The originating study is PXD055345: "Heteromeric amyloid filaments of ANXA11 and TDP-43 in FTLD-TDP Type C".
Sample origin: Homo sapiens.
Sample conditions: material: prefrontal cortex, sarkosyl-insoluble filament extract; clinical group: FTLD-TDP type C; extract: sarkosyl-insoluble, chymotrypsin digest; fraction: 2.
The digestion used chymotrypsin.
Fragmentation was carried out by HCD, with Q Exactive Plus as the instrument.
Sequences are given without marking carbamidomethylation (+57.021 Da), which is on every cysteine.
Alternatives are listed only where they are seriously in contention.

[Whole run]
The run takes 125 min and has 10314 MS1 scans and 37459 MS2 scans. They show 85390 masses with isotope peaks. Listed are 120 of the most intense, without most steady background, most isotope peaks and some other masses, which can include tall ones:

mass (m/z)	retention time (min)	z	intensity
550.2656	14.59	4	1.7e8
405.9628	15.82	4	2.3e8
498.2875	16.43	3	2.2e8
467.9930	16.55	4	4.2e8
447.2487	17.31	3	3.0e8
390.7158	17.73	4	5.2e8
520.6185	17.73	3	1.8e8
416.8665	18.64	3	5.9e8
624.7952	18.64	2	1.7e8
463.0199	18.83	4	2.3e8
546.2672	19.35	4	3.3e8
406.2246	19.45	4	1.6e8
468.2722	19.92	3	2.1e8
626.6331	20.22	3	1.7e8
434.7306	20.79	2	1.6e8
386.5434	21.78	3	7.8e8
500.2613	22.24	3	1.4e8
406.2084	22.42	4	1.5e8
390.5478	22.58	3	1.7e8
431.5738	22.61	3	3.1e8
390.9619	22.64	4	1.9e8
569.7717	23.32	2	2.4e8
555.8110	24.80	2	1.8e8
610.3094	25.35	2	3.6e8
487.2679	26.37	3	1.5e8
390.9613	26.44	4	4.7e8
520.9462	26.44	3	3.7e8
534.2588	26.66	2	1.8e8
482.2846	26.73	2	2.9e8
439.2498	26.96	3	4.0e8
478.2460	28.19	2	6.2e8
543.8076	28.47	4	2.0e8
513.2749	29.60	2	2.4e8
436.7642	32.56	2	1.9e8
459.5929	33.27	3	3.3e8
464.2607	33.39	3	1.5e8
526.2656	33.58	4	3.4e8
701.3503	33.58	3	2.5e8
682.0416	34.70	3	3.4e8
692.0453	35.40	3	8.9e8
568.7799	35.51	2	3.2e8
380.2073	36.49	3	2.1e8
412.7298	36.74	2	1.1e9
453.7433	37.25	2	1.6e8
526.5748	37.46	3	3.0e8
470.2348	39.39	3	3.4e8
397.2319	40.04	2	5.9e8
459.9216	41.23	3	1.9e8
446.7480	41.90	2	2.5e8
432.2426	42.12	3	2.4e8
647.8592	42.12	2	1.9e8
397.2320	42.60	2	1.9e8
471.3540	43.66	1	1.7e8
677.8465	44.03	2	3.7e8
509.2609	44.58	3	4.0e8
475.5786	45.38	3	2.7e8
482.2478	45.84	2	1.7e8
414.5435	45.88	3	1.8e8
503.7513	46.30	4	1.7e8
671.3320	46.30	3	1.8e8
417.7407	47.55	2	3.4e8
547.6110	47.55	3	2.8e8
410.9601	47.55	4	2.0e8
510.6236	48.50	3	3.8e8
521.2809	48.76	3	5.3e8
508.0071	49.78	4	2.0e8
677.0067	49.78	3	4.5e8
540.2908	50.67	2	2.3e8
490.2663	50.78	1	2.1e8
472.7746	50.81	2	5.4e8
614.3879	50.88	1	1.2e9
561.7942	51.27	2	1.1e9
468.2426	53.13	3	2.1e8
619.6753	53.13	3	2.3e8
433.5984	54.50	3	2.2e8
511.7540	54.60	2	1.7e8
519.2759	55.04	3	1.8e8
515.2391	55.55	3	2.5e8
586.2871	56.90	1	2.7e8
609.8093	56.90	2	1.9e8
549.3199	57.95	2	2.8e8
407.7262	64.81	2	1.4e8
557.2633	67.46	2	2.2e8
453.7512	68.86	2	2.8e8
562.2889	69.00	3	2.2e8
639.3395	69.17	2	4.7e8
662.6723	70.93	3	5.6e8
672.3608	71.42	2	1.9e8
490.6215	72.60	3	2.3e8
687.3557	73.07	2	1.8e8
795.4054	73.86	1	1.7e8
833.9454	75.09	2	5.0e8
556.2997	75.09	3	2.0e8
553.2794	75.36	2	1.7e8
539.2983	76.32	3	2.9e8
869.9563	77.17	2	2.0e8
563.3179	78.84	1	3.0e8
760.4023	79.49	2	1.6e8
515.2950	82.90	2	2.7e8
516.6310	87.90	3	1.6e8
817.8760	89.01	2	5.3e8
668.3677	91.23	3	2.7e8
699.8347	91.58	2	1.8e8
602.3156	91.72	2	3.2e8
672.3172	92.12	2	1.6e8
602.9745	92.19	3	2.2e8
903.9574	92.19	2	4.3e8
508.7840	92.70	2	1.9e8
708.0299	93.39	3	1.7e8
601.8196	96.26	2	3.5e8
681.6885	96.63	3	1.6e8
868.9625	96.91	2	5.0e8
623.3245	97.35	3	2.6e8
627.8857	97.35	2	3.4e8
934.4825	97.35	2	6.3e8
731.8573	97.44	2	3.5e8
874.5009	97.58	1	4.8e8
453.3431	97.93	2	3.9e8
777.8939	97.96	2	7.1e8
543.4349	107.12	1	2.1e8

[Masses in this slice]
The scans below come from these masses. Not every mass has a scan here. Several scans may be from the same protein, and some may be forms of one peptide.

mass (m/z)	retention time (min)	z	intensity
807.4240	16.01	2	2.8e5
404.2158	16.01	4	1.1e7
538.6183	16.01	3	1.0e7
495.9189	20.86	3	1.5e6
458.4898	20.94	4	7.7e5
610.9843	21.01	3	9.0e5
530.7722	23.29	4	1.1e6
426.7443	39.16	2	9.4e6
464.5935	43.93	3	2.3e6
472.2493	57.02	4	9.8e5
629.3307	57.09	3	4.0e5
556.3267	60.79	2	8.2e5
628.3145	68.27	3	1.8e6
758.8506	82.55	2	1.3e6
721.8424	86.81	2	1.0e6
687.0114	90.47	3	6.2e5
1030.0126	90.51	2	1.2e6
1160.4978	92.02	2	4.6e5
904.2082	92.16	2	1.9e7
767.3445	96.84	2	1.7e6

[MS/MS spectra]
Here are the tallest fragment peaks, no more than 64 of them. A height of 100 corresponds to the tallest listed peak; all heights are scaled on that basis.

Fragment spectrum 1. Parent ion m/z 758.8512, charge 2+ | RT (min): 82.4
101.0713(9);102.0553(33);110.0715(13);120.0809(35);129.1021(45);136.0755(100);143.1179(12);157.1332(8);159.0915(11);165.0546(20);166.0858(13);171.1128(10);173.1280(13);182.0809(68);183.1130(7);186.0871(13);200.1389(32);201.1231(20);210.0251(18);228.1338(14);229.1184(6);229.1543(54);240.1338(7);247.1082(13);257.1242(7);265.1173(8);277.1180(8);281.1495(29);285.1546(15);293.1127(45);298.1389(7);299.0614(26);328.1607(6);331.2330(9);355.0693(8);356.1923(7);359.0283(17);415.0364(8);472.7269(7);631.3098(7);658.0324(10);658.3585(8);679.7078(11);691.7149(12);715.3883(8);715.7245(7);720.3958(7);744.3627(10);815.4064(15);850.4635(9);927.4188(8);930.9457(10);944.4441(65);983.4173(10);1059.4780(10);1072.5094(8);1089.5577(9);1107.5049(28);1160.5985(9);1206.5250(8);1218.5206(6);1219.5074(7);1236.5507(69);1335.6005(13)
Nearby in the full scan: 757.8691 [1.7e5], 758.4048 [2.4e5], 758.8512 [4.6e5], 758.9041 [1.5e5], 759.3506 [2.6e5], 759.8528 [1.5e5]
Ranked matches: {"KSLDWNAEYEVY": 0.99}
Source protein: Neural cell adhesion molecule 1 (NCAM1, P13591)
Explained peaks:
- y1, 182.0809
- y2, 281.1495
- b6, 744.3627
- b7, 815.4064
- b8, 944.4441
- b8^2, 472.7269
- b9, 1107.5049
- b10, 1236.5507
- b8-17, 927.4188
- immonium E, 102.0553
- immonium Y, 136.0755
- immonium W, 159.0915

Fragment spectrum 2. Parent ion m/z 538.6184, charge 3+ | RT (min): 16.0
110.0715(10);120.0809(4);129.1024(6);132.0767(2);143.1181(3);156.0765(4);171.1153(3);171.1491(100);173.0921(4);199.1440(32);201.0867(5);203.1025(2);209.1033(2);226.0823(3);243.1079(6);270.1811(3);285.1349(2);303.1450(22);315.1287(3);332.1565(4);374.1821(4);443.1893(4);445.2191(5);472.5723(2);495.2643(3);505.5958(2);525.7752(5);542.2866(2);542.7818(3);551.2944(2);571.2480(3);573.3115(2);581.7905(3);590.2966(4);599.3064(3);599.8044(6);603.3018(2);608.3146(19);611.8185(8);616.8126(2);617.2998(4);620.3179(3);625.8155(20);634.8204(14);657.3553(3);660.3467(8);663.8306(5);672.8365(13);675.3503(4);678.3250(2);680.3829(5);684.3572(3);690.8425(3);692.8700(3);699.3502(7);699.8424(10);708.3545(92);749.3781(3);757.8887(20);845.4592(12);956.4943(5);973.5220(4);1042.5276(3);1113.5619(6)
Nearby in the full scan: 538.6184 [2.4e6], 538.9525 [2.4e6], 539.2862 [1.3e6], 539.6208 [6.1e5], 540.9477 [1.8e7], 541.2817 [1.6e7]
Ranked matches: {"VVAENQQGKSKAAHF": 0.99}
Source protein: Neural cell adhesion molecule 1 (NCAM1, P13591)
Explained peaks:
- y2, 303.1450
- y3, 374.1821
- y4, 445.2191
- y5, 573.3115
- y6, 660.3467
- y8, 845.4592
- y9, 973.5220
- y10^2, 551.2944
- y11^2, 608.3146
- y12^2, 672.8365
- y13^2, 708.3545
- y13^3, 472.5723
- y14^2, 757.8887
- y14^3, 505.5958
- b2, 199.1440
- b3, 270.1811
- y2-18, 285.1349
- y9-17, 956.4943
- y10-18^2, 542.2866
- y10-17^2, 542.7818
- y11-18^2, 599.3064
- y11-17^2, 599.8044
- y12-18^2, 663.8306
- y13-18^2, 699.3502
- y13-17^2, 699.8424
- y14-17^2, 749.3781
- a2, 171.1491
- internal AE-28, 173.0921
- internal AE, 201.0867
- internal AH, 209.1033
- internal NQ, 243.1079
- internal AEN, 315.1287
- internal AENQ, 443.1893
- immonium H, 110.0715
- immonium F, 120.0809

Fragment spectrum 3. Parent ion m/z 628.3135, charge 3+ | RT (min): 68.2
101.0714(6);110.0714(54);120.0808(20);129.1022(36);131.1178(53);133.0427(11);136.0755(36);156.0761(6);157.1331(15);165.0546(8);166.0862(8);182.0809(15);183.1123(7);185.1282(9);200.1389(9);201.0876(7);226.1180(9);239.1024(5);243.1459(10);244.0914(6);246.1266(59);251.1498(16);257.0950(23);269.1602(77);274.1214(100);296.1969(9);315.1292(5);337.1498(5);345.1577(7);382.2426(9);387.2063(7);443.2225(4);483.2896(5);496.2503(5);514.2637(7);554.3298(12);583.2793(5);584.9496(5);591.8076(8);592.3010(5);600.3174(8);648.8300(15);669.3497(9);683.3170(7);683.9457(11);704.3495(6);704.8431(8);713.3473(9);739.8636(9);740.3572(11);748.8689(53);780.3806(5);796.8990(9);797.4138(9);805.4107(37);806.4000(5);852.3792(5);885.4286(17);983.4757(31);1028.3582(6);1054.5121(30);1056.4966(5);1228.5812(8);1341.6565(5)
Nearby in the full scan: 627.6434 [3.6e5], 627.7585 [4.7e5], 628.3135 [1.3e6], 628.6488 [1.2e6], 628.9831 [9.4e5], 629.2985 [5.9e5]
Ranked matches: {"ICIAENKAGEQDATIHL": 0.99}
Source protein: Neural cell adhesion molecule 1 (NCAM1, P13591)
Explained peaks:
- y2, 269.1602
- y3, 382.2426
- y4, 483.2896
- y5, 554.3298
- y6, 669.3497
- y7, 797.4138
- y9, 983.4757
- y10, 1054.5121
- y11^2, 591.8076
- y12^2, 648.8300
- y13^2, 713.3473
- y14^2, 748.8689
- y15^2, 805.4107
- y16^2, 885.4286
- b2, 274.1214
- b3, 387.2063
- y2-18, 251.1498
- y7-17, 780.3806
- y13-18^2, 704.3495
- y13-17^2, 704.8431
- y14-18^2, 739.8636
- y14-17^2, 740.3572
- y15-17^2, 796.8990
- b6-18, 683.3170
- a2, 246.1266
- internal IA-28, 157.1331
- internal IA, 185.1282
- internal KA, 200.1389
- internal AE, 201.0876
- internal NK, 243.1459
- internal EN, 244.0914
- internal AEN, 315.1292
- internal CIA, 345.1577
- internal AENK, 443.2225
- immonium Q, 101.0714
- immonium H, 110.0714
- immonium C(cam), 133.0427

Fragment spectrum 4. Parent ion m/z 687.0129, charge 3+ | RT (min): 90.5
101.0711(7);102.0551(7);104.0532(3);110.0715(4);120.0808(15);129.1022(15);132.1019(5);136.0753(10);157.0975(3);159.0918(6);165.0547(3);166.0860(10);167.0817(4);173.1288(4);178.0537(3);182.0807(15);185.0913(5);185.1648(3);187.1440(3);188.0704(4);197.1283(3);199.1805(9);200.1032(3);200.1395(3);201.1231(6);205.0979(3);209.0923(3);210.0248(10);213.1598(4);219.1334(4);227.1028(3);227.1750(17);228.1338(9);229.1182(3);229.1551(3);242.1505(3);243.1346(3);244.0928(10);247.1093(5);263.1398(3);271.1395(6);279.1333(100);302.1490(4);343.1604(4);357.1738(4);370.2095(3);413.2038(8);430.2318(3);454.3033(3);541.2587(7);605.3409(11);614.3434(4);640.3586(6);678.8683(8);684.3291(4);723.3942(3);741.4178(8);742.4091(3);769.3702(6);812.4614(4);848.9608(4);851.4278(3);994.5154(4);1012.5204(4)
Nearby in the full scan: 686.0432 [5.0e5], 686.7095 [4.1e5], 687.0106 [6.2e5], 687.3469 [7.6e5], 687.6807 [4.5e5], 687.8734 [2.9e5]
Ranked matches: {"ILVQADTPSSPSIDQVEPY": 0.90}
Source protein: Neural cell adhesion molecule 1 (NCAM1, P13591)
Explained peaks:
- y1, 182.0807
- y2, 279.1333
- b2, 227.1750
- b4, 454.3033
- b6, 640.3586
- b7, 741.4178
- b10, 1012.5204
- b7-18, 723.3942
- b10-18, 994.5154
- a2, 199.1805
- internal DQV, 343.1604
- internal IDQ, 357.1738
- internal PSID, 413.2038
- internal PSIDQ, 541.2587
- immonium Q, 101.0711
- immonium E, 102.0551
- immonium Y, 136.0753

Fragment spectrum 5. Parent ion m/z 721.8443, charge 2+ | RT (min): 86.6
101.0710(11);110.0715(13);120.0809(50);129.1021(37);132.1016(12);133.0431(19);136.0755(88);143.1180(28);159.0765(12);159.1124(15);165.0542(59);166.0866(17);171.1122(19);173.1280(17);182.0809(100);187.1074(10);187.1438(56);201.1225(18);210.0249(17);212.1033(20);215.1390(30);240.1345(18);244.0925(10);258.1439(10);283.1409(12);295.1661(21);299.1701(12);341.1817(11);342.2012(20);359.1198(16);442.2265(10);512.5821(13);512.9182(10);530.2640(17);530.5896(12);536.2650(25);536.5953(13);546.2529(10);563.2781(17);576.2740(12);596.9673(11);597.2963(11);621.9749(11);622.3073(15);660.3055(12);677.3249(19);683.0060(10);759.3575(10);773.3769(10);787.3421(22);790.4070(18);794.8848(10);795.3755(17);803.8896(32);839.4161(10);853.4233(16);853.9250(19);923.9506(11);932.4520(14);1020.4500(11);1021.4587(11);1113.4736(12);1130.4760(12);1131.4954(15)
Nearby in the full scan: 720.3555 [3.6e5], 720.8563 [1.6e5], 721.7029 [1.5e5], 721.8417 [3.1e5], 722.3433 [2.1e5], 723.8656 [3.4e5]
Ranked matches: {"TIYNANIDDAGIY": 0.99}
Source protein: Neural cell adhesion molecule 1 (NCAM1, P13591)
Explained peaks:
- y1, 182.0809
- y2, 295.1661
- b2, 215.1390
- b5, 563.2781
- b6, 677.3249
- b7, 790.4070
- b5-17, 546.2529
- b7-17, 773.3769
- b11-17, 1131.4954
- a2, 187.1438
- internal DAG, 244.0925
- internal ANI, 299.1701
- internal DDAG, 359.1198
- immonium Y, 136.0755

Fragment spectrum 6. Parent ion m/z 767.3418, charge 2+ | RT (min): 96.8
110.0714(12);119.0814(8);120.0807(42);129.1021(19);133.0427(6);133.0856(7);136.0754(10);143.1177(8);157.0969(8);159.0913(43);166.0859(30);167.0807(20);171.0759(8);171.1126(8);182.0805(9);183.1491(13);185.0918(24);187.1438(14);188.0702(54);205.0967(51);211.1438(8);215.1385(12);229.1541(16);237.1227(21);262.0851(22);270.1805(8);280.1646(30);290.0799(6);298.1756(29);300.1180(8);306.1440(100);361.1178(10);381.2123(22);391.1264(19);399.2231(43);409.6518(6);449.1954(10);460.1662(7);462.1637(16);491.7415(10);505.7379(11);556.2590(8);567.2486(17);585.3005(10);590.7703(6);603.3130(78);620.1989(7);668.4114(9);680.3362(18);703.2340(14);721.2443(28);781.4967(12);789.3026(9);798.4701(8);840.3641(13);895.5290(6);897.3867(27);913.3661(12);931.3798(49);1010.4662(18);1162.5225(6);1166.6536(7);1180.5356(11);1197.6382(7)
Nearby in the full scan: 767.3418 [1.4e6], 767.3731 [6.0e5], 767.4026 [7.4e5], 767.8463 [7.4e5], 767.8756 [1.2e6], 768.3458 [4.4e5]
Ranked matches: {"TCEASGDPIPSITW": 0.90}
Source protein: Neural cell adhesion molecule 1 (NCAM1, P13591)
Explained peaks:
- y1, 205.0967
- y2, 306.1440
- y5, 603.3130
- b2, 262.0851
- b3, 391.1264
- b4, 462.1637
- b7, 721.2443
- b9, 931.3798
- y5-18, 585.3005
- b7-18, 703.2340
- b9-18, 913.3661
- internal IPS-18, 280.1646
- internal IPS, 298.1756
- internal CEA, 361.1178
- internal PSIT, 399.2231
- immonium C(cam), 133.0427
- immonium W, 159.0913
Looks chimeric with: SHDNIICGITSVAF, 2+, precursor 767.37. Ions: y1 166.0859, y2 237.1227, b5 567.2486, b6 680.3362, b7 840.3641, b8 897.3867, b9 1010.4662

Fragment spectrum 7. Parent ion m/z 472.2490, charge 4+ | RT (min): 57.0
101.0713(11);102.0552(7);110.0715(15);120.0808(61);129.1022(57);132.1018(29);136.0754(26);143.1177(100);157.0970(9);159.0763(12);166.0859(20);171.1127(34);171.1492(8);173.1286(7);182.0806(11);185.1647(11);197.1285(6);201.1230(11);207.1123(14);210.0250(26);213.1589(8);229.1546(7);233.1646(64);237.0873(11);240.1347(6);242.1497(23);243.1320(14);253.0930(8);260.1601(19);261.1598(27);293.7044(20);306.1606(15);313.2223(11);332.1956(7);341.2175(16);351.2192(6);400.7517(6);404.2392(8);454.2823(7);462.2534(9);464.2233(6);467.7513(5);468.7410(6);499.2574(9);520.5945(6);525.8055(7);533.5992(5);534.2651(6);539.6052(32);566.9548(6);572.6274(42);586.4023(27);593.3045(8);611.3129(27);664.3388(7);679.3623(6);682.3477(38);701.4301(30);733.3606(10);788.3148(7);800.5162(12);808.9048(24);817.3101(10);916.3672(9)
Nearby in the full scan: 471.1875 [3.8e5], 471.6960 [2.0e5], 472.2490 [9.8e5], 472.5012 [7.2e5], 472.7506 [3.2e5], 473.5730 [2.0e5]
Ranked matches: {"AVVGSDHEYQVN[+0.9840]GKRIL": 0.99}
Source protein: Septin-9 (SEPTIN9, Q9UHD8)
Explained peaks:
- y1, 132.1018
- y5, 586.4023
- y5^2, 293.7044
- y6, 701.4301
- y6^2, 351.2192
- y7^2, 400.7517
- y11^2, 679.3623
- y13^3, 520.5945
- y14^2, 808.9048
- y14^3, 539.6052
- y15^3, 572.6274
- b2, 171.1127
- a2, 143.1177
- p-18^4, 467.7513
- immonium Q, 101.0713
- immonium E, 102.0552
- immonium H, 110.0715
- immonium Y, 136.0754

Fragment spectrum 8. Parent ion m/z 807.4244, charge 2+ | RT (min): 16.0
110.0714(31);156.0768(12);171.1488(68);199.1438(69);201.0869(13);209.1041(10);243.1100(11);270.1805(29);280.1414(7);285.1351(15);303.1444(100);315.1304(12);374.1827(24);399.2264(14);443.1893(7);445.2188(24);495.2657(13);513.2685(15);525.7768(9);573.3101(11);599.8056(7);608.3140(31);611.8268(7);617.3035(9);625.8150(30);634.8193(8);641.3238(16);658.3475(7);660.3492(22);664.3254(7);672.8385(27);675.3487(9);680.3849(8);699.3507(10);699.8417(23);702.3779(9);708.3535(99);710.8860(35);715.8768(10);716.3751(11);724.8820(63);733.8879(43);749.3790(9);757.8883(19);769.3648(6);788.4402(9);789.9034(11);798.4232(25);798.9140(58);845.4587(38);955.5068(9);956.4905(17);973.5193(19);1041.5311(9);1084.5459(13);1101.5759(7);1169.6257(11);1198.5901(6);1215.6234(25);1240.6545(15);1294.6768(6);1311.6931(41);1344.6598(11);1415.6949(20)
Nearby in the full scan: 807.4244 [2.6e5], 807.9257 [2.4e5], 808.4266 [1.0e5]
The same neutral mass as scan 2, in a different charge state and at about the same time. Recurring here: scan 2's y5, y6, y8, y9, y11^2, y12^2, y13^2 and y14^2.
Ranked matches: {"VVAENQQGKSKAAHF": 0.99}
Source protein: Neural cell adhesion molecule 1 (NCAM1, P13591)
Explained peaks:
- y2, 303.1444
- y3, 374.1827
- y4, 445.2188
- y5, 573.3101
- y6, 660.3492
- y7, 788.4402
- y8, 845.4587
- y9, 973.5193
- y10, 1101.5759
- y11, 1215.6234
- y11^2, 608.3140
- y12, 1344.6598
- y12^2, 672.8385
- y13, 1415.6949
- y13^2, 708.3535
- y14^2, 757.8883
- b2, 199.1438
- b3, 270.1805
- b4, 399.2264
- b5, 513.2685
- b6, 641.3238
- b10, 1041.5311
- b11, 1169.6257
- b12, 1240.6545
- b13, 1311.6931
- b14^2, 724.8820
- y2-18, 285.1351
- y9-18, 955.5068
- y9-17, 956.4905
- y10-17, 1084.5459
- y11-17, 1198.5901
- y11-17^2, 599.8056
- y12-17^2, 664.3254
- y13-18^2, 699.3507
- y13-17^2, 699.8417
- y14-17^2, 749.3790
- b12-18^2, 611.8268
- b13-17, 1294.6768
- b14-18^2, 715.8768
- b14-17^2, 716.3751
- a2, 171.1488
- p-18^2, 798.4232
- p-17^2, 798.9140
- internal AE, 201.0869
- internal AH, 209.1041
- internal NQ, 243.1100
- internal AAH, 280.1414
- internal AEN, 315.1304
- internal AENQ, 443.1893
- immonium H, 110.0714

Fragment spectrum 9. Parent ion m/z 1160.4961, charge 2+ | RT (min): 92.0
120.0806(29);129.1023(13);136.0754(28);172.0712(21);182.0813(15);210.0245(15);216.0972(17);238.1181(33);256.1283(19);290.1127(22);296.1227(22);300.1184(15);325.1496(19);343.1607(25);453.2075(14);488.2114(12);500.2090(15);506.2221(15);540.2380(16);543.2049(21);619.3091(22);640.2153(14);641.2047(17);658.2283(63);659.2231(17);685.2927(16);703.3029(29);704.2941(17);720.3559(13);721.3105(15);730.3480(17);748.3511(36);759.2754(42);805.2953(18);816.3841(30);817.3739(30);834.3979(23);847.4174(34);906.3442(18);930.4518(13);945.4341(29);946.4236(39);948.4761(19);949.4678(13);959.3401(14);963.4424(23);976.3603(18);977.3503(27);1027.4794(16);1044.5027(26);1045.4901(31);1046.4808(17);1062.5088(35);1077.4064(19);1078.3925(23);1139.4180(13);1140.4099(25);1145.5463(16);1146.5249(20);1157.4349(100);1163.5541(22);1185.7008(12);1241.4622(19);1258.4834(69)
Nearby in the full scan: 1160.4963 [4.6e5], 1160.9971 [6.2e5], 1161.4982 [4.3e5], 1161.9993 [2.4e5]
Ranked matches: {"NTPSASYLEVTPDSENDFGNY": 0.90}
Source protein: Neural cell adhesion molecule 1 (NCAM1, P13591)
Explained peaks:
- y1, 182.0813
- y2, 296.1227
- y4, 500.2090
- y10, 1157.4349
- y11, 1258.4834
- b2, 216.0972
- b7, 721.3105
- b8, 834.3979
- b9, 963.4424
- b10, 1062.5088
- b11, 1163.5541
- y10-18, 1139.4180
- y10-17, 1140.4099
- y11-17, 1241.4622
- b5-18, 453.2075
- b6-18, 540.2380
- b7-18, 703.3029
- b7-17, 704.2941
- b8-18, 816.3841
- b8-17, 817.3739
- b9-18, 945.4341
- b10-18, 1044.5027
- b10-17, 1045.4901
- b11-18, 1145.5463
- b11-17, 1146.5249
- internal GN, 172.0712
- internal PSA-18, 238.1181
- internal PSA, 256.1283
- internal PDS, 300.1184
- internal PSAS, 343.1607
- internal PSASY, 506.2221
- internal PDSEN, 543.2049
- internal PSASYL, 619.3091
- internal PDSEND, 658.2283
- immonium F, 120.0806
- immonium Y, 136.0754

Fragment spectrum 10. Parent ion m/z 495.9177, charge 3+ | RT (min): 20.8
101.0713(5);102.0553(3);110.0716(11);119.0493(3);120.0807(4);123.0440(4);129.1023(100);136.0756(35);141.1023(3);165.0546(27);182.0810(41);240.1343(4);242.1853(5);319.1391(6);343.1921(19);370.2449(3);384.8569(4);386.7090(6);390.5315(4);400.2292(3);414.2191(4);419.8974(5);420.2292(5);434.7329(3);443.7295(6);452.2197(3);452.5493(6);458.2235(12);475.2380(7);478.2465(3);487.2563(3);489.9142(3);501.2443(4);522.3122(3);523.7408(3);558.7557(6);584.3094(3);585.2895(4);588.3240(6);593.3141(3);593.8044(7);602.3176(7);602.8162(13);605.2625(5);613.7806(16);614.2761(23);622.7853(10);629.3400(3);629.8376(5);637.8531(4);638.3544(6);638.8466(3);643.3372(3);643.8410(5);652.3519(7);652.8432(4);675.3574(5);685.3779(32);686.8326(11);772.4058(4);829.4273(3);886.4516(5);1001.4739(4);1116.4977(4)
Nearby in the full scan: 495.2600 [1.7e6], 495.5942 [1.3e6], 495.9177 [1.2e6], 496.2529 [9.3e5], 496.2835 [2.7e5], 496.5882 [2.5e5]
Ranked matches: {"IKQDDGGSPIRHY": 0.99}
Source protein: Neural cell adhesion molecule 1 (NCAM1, P13591)
Explained peaks:
- y1, 182.0810
- y2, 319.1391
- y3, 475.2380
- y4, 588.3240
- y5, 685.3779
- y5^2, 343.1921
- y6, 772.4058
- y6^2, 386.7090
- y7, 829.4273
- y8, 886.4516
- y8^2, 443.7295
- y9, 1001.4739
- y9^2, 501.2443
- y10, 1116.4977
- y10^2, 558.7557
- y11^2, 622.7853
- y12^2, 686.8326
- y12^3, 458.2235
- b2, 242.1853
- b3, 370.2449
- b11^2, 584.3094
- b12^2, 652.8432
- y11-18^2, 613.7806
- y11-17^2, 614.2761
- p-18^3, 489.9142
- immonium Q, 101.0713
- immonium H, 110.0716
- immonium Y, 136.0756

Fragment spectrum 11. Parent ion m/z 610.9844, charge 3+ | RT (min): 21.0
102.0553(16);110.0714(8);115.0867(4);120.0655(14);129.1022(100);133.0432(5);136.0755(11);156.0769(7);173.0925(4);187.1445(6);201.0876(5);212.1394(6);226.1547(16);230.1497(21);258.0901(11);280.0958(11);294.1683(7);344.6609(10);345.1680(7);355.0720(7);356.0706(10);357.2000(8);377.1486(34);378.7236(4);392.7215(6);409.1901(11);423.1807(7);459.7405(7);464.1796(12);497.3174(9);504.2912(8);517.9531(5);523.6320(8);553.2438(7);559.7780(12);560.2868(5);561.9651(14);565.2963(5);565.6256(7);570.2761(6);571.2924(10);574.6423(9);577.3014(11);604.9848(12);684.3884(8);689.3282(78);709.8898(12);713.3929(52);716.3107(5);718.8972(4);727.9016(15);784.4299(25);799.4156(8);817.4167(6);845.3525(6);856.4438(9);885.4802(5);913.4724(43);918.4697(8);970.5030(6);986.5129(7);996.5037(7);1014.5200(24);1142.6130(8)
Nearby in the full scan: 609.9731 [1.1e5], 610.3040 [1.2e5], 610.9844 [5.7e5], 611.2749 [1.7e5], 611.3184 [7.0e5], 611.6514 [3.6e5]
Ranked matches: {"IRQVTDAETKPKSPCT": 0.99}
Source protein: Mitotic checkpoint protein BUB3 (BUB3, O43684)
Explained peaks:
- y1, 120.0655
- y2, 280.0958
- y3, 377.1486
- y4, 464.1796
- y6, 689.3282
- y6^2, 345.1680
- y7, 817.4167
- y8, 918.4697
- y8^2, 459.7405
- y10^2, 559.7780
- b4, 497.3174
- b6, 713.3929
- b6^2, 357.2000
- b7, 784.4299
- b7^2, 392.7215
- b8, 913.4724
- b9, 1014.5200
- b10, 1142.6130
- b12^2, 684.3884
- b13^2, 727.9016
- b15^2, 856.4438
- y1-18, 102.0553
- y7-18, 799.4156
- b9-18, 996.5037
- b13-18^2, 718.8972
- a8, 885.4802
- p-18^3, 604.9848
- internal AE-28, 173.0925
- internal AE, 201.0876
- internal TK-18, 212.1394
- internal KP, 226.1547
- internal TK, 230.1497
- internal PC, 258.0901
- immonium C(cam), 133.0432

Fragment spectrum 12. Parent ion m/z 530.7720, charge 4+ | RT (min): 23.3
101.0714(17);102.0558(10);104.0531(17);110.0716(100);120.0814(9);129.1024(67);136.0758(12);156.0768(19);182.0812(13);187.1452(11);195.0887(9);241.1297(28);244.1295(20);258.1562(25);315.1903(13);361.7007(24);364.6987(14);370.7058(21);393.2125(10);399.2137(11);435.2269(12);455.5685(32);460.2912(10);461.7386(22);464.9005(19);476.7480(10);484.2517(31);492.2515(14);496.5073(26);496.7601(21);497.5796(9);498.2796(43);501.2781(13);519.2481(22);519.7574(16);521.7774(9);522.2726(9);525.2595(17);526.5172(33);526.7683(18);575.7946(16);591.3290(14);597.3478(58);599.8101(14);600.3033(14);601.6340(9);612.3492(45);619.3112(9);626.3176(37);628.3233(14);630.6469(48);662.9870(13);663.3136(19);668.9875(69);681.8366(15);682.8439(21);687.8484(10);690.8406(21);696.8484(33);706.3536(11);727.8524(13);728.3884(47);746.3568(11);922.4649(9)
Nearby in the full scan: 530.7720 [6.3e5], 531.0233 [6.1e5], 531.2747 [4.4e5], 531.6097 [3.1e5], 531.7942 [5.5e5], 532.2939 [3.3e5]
Ranked matches: {"TRPEKQETLDGHMVVRSH": 0.99}
Source protein: Neural cell adhesion molecule 1 (NCAM1, P13591)
Explained peaks:
- y1, 156.0768
- y3, 399.2137
- y4, 498.2796
- y5, 597.3478
- y6, 728.3884
- y6^2, 364.6987
- y8, 922.4649
- y8^2, 461.7386
- y9^2, 519.2481
- y10^2, 575.7946
- y11^2, 626.3176
- y12^2, 690.8406
- b2, 258.1562
- b4, 484.2517
- b5, 612.3492
- b6^2, 370.7058
- b7^2, 435.2269
- b10^2, 599.8101
- b11^2, 628.3233
- b12^2, 696.8484
- b12^3, 464.9005
- y12-18^2, 681.8366
- y13-17^2, 746.3568
- b2-17, 241.1297
- b6-18^2, 361.7007
- b8-18^2, 476.7480
- b11-18^2, 619.3112
- b12-18^2, 687.8484
- p-17^4, 526.5172
- internal GH, 195.0887
- immonium Q, 101.0714
- immonium E, 102.0558
- immonium M, 104.0531
- immonium H, 110.0716
- p-17^4 isotope, 526.7683

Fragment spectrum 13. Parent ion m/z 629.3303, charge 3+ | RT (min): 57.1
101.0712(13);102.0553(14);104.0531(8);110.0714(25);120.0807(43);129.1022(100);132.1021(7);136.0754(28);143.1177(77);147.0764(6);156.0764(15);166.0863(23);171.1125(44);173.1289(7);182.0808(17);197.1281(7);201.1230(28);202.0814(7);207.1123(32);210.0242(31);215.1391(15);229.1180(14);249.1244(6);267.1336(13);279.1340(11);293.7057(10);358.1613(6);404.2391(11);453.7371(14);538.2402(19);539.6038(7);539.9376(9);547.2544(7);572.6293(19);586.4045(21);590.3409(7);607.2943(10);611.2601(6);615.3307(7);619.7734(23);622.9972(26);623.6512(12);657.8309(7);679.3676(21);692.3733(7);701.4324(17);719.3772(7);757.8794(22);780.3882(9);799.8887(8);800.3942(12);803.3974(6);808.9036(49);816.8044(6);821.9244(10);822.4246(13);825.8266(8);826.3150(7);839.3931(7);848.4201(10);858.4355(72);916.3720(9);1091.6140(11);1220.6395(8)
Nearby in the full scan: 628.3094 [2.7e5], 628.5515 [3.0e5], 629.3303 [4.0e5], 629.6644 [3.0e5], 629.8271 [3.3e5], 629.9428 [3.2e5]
The same neutral mass as scan 7, at another charge and at about the same time. Recurring here: that scan's y1, y5, y5^2, y6, y11^2, y14^2, y14^3 and y15^3.
Ranked matches: {"AVVGSDHEYQVN[+0.9840]GKRIL": 0.99}
Source protein: Septin-9 (SEPTIN9, Q9UHD8)
Explained peaks:
- y1, 132.1021
- y5, 586.4045
- y5^2, 293.7057
- y6, 701.4324
- y9, 1091.6140
- y10, 1220.6395
- y11^2, 679.3676
- y13^2, 780.3882
- y14^2, 808.9036
- y14^3, 539.6038
- y15^2, 858.4355
- y15^3, 572.6293
- b2, 171.1125
- y14-18^2, 799.8887
- y14-17^2, 800.3942
- a2, 143.1177
- p-17^3, 623.6512
- immonium Q, 101.0712
- immonium E, 102.0553
- immonium H, 110.0714
- immonium Y, 136.0754
- y14^3 isotope, 539.9376

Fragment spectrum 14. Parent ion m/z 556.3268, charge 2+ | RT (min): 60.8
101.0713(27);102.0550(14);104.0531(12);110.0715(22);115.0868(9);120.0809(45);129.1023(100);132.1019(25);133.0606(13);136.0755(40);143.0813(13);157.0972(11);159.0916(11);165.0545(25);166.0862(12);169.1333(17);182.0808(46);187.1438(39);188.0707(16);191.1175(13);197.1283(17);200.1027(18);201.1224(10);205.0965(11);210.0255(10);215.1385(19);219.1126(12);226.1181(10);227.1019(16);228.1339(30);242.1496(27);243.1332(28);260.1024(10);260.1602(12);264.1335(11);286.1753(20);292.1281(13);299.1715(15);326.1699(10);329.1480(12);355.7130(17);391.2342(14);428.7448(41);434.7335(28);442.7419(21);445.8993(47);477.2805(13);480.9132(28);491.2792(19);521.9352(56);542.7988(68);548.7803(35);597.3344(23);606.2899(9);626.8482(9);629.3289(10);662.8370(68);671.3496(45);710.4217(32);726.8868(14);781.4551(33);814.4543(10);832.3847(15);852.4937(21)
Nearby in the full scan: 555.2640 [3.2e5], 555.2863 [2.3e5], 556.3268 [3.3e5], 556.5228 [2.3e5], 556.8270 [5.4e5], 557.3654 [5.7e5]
Ranked matches: {"KASNPVIAAQL": 0.90}
Source protein: Band 4.1-like protein 4B (EPB41L4B, Q9H329)
Explained peaks:
- y1, 132.1019
- y2, 260.1602
- b6, 597.3344
- b6^2, 299.1715
- b7, 710.4217
- b7^2, 355.7130
- b8, 781.4551
- b8^2, 391.2342
- b9, 852.4937
- y2-18, 242.1496
- y2-17, 243.1332
- immonium Q, 101.0713

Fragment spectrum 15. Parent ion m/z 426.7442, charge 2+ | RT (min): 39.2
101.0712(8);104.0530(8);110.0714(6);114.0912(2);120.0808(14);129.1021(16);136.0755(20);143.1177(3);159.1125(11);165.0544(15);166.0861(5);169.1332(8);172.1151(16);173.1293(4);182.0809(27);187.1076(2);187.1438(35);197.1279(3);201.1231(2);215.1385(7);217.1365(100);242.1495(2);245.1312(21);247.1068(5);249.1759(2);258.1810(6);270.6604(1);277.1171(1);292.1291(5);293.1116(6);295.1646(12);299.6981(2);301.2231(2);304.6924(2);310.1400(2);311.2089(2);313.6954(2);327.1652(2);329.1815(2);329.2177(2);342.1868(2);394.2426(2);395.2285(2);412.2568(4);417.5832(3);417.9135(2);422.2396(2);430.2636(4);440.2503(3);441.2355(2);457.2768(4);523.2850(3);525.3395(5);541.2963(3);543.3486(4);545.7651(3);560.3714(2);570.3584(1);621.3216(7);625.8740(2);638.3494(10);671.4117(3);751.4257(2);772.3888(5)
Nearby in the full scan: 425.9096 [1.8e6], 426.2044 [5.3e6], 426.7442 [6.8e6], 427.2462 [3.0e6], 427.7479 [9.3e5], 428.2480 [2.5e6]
Ranked matches: {"TLKSIQY": 0.99}
Source protein: Neural cell adhesion molecule 1 (NCAM1, P13591)
Explained peaks:
- y1, 182.0809
- y2, 310.1400
- y5, 638.3494
- y6, 751.4257
- b2, 215.1385
- b4, 430.2636
- b5, 543.3486
- b6, 671.4117
- y2-18, 292.1291
- y2-17, 293.1116
- y5-17, 621.3216
- b2-18, 197.1279
- b4-18, 412.2568
- b5-18, 525.3395
- a2, 187.1438
- internal LKS-18, 311.2089
- internal SIQ, 329.1815
- internal LKS, 329.2177
- internal KSIQ, 457.2768
- immonium Q, 101.0712
- immonium Y, 136.0755

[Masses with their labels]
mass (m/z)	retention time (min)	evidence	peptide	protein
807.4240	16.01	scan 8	VVAENQQGKSKAAHF	NCAM1
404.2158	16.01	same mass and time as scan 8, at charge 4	VVAENQQGKSKAAHF	NCAM1
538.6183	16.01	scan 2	VVAENQQGKSKAAHF	NCAM1
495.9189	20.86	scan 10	IKQDDGGSPIRHY	NCAM1
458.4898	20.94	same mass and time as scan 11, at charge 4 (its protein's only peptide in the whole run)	IRQVTDAETKPKSPCT	BUB3 (rests on one peptide)
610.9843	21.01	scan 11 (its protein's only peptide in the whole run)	IRQVTDAETKPKSPCT	BUB3 (rests on one peptide)
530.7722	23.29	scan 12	TRPEKQETLDGHMVVRSH	NCAM1
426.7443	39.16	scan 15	TLKSIQY	NCAM1
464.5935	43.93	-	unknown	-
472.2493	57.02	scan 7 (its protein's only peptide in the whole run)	AVVGSDHEYQVN[+0.9840]GKRIL	SEPTIN9 (rests on one peptide)
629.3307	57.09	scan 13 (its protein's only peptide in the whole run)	AVVGSDHEYQVN[+0.9840]GKRIL	SEPTIN9 (rests on one peptide)
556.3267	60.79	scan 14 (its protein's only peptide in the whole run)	KASNPVIAAQL	EPB41L4B (rests on one peptide)
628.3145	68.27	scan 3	ICIAENKAGEQDATIHL	NCAM1
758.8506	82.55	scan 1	KSLDWNAEYEVY	NCAM1
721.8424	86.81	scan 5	TIYNANIDDAGIY	NCAM1
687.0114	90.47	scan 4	ILVQADTPSSPSIDQVEPY	NCAM1
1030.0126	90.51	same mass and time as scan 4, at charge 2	ILVQADTPSSPSIDQVEPY	NCAM1
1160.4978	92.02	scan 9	NTPSASYLEVTPDSENDFGNY	NCAM1
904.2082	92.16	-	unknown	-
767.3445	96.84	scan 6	TCEASGDPIPSITW	NCAM1

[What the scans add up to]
- Scans 1, 2, 3, 4, 5, 6, 8, 9, 10, 12 and 15: 10 peptides of Neural cell adhesion molecule 1 (NCAM1, P13591). These scans cover residues 82-94, 286-302, 328-341, 357-374, 381-387, 467-487, 503-521, 633-645 and 672-698 of its 858 residues.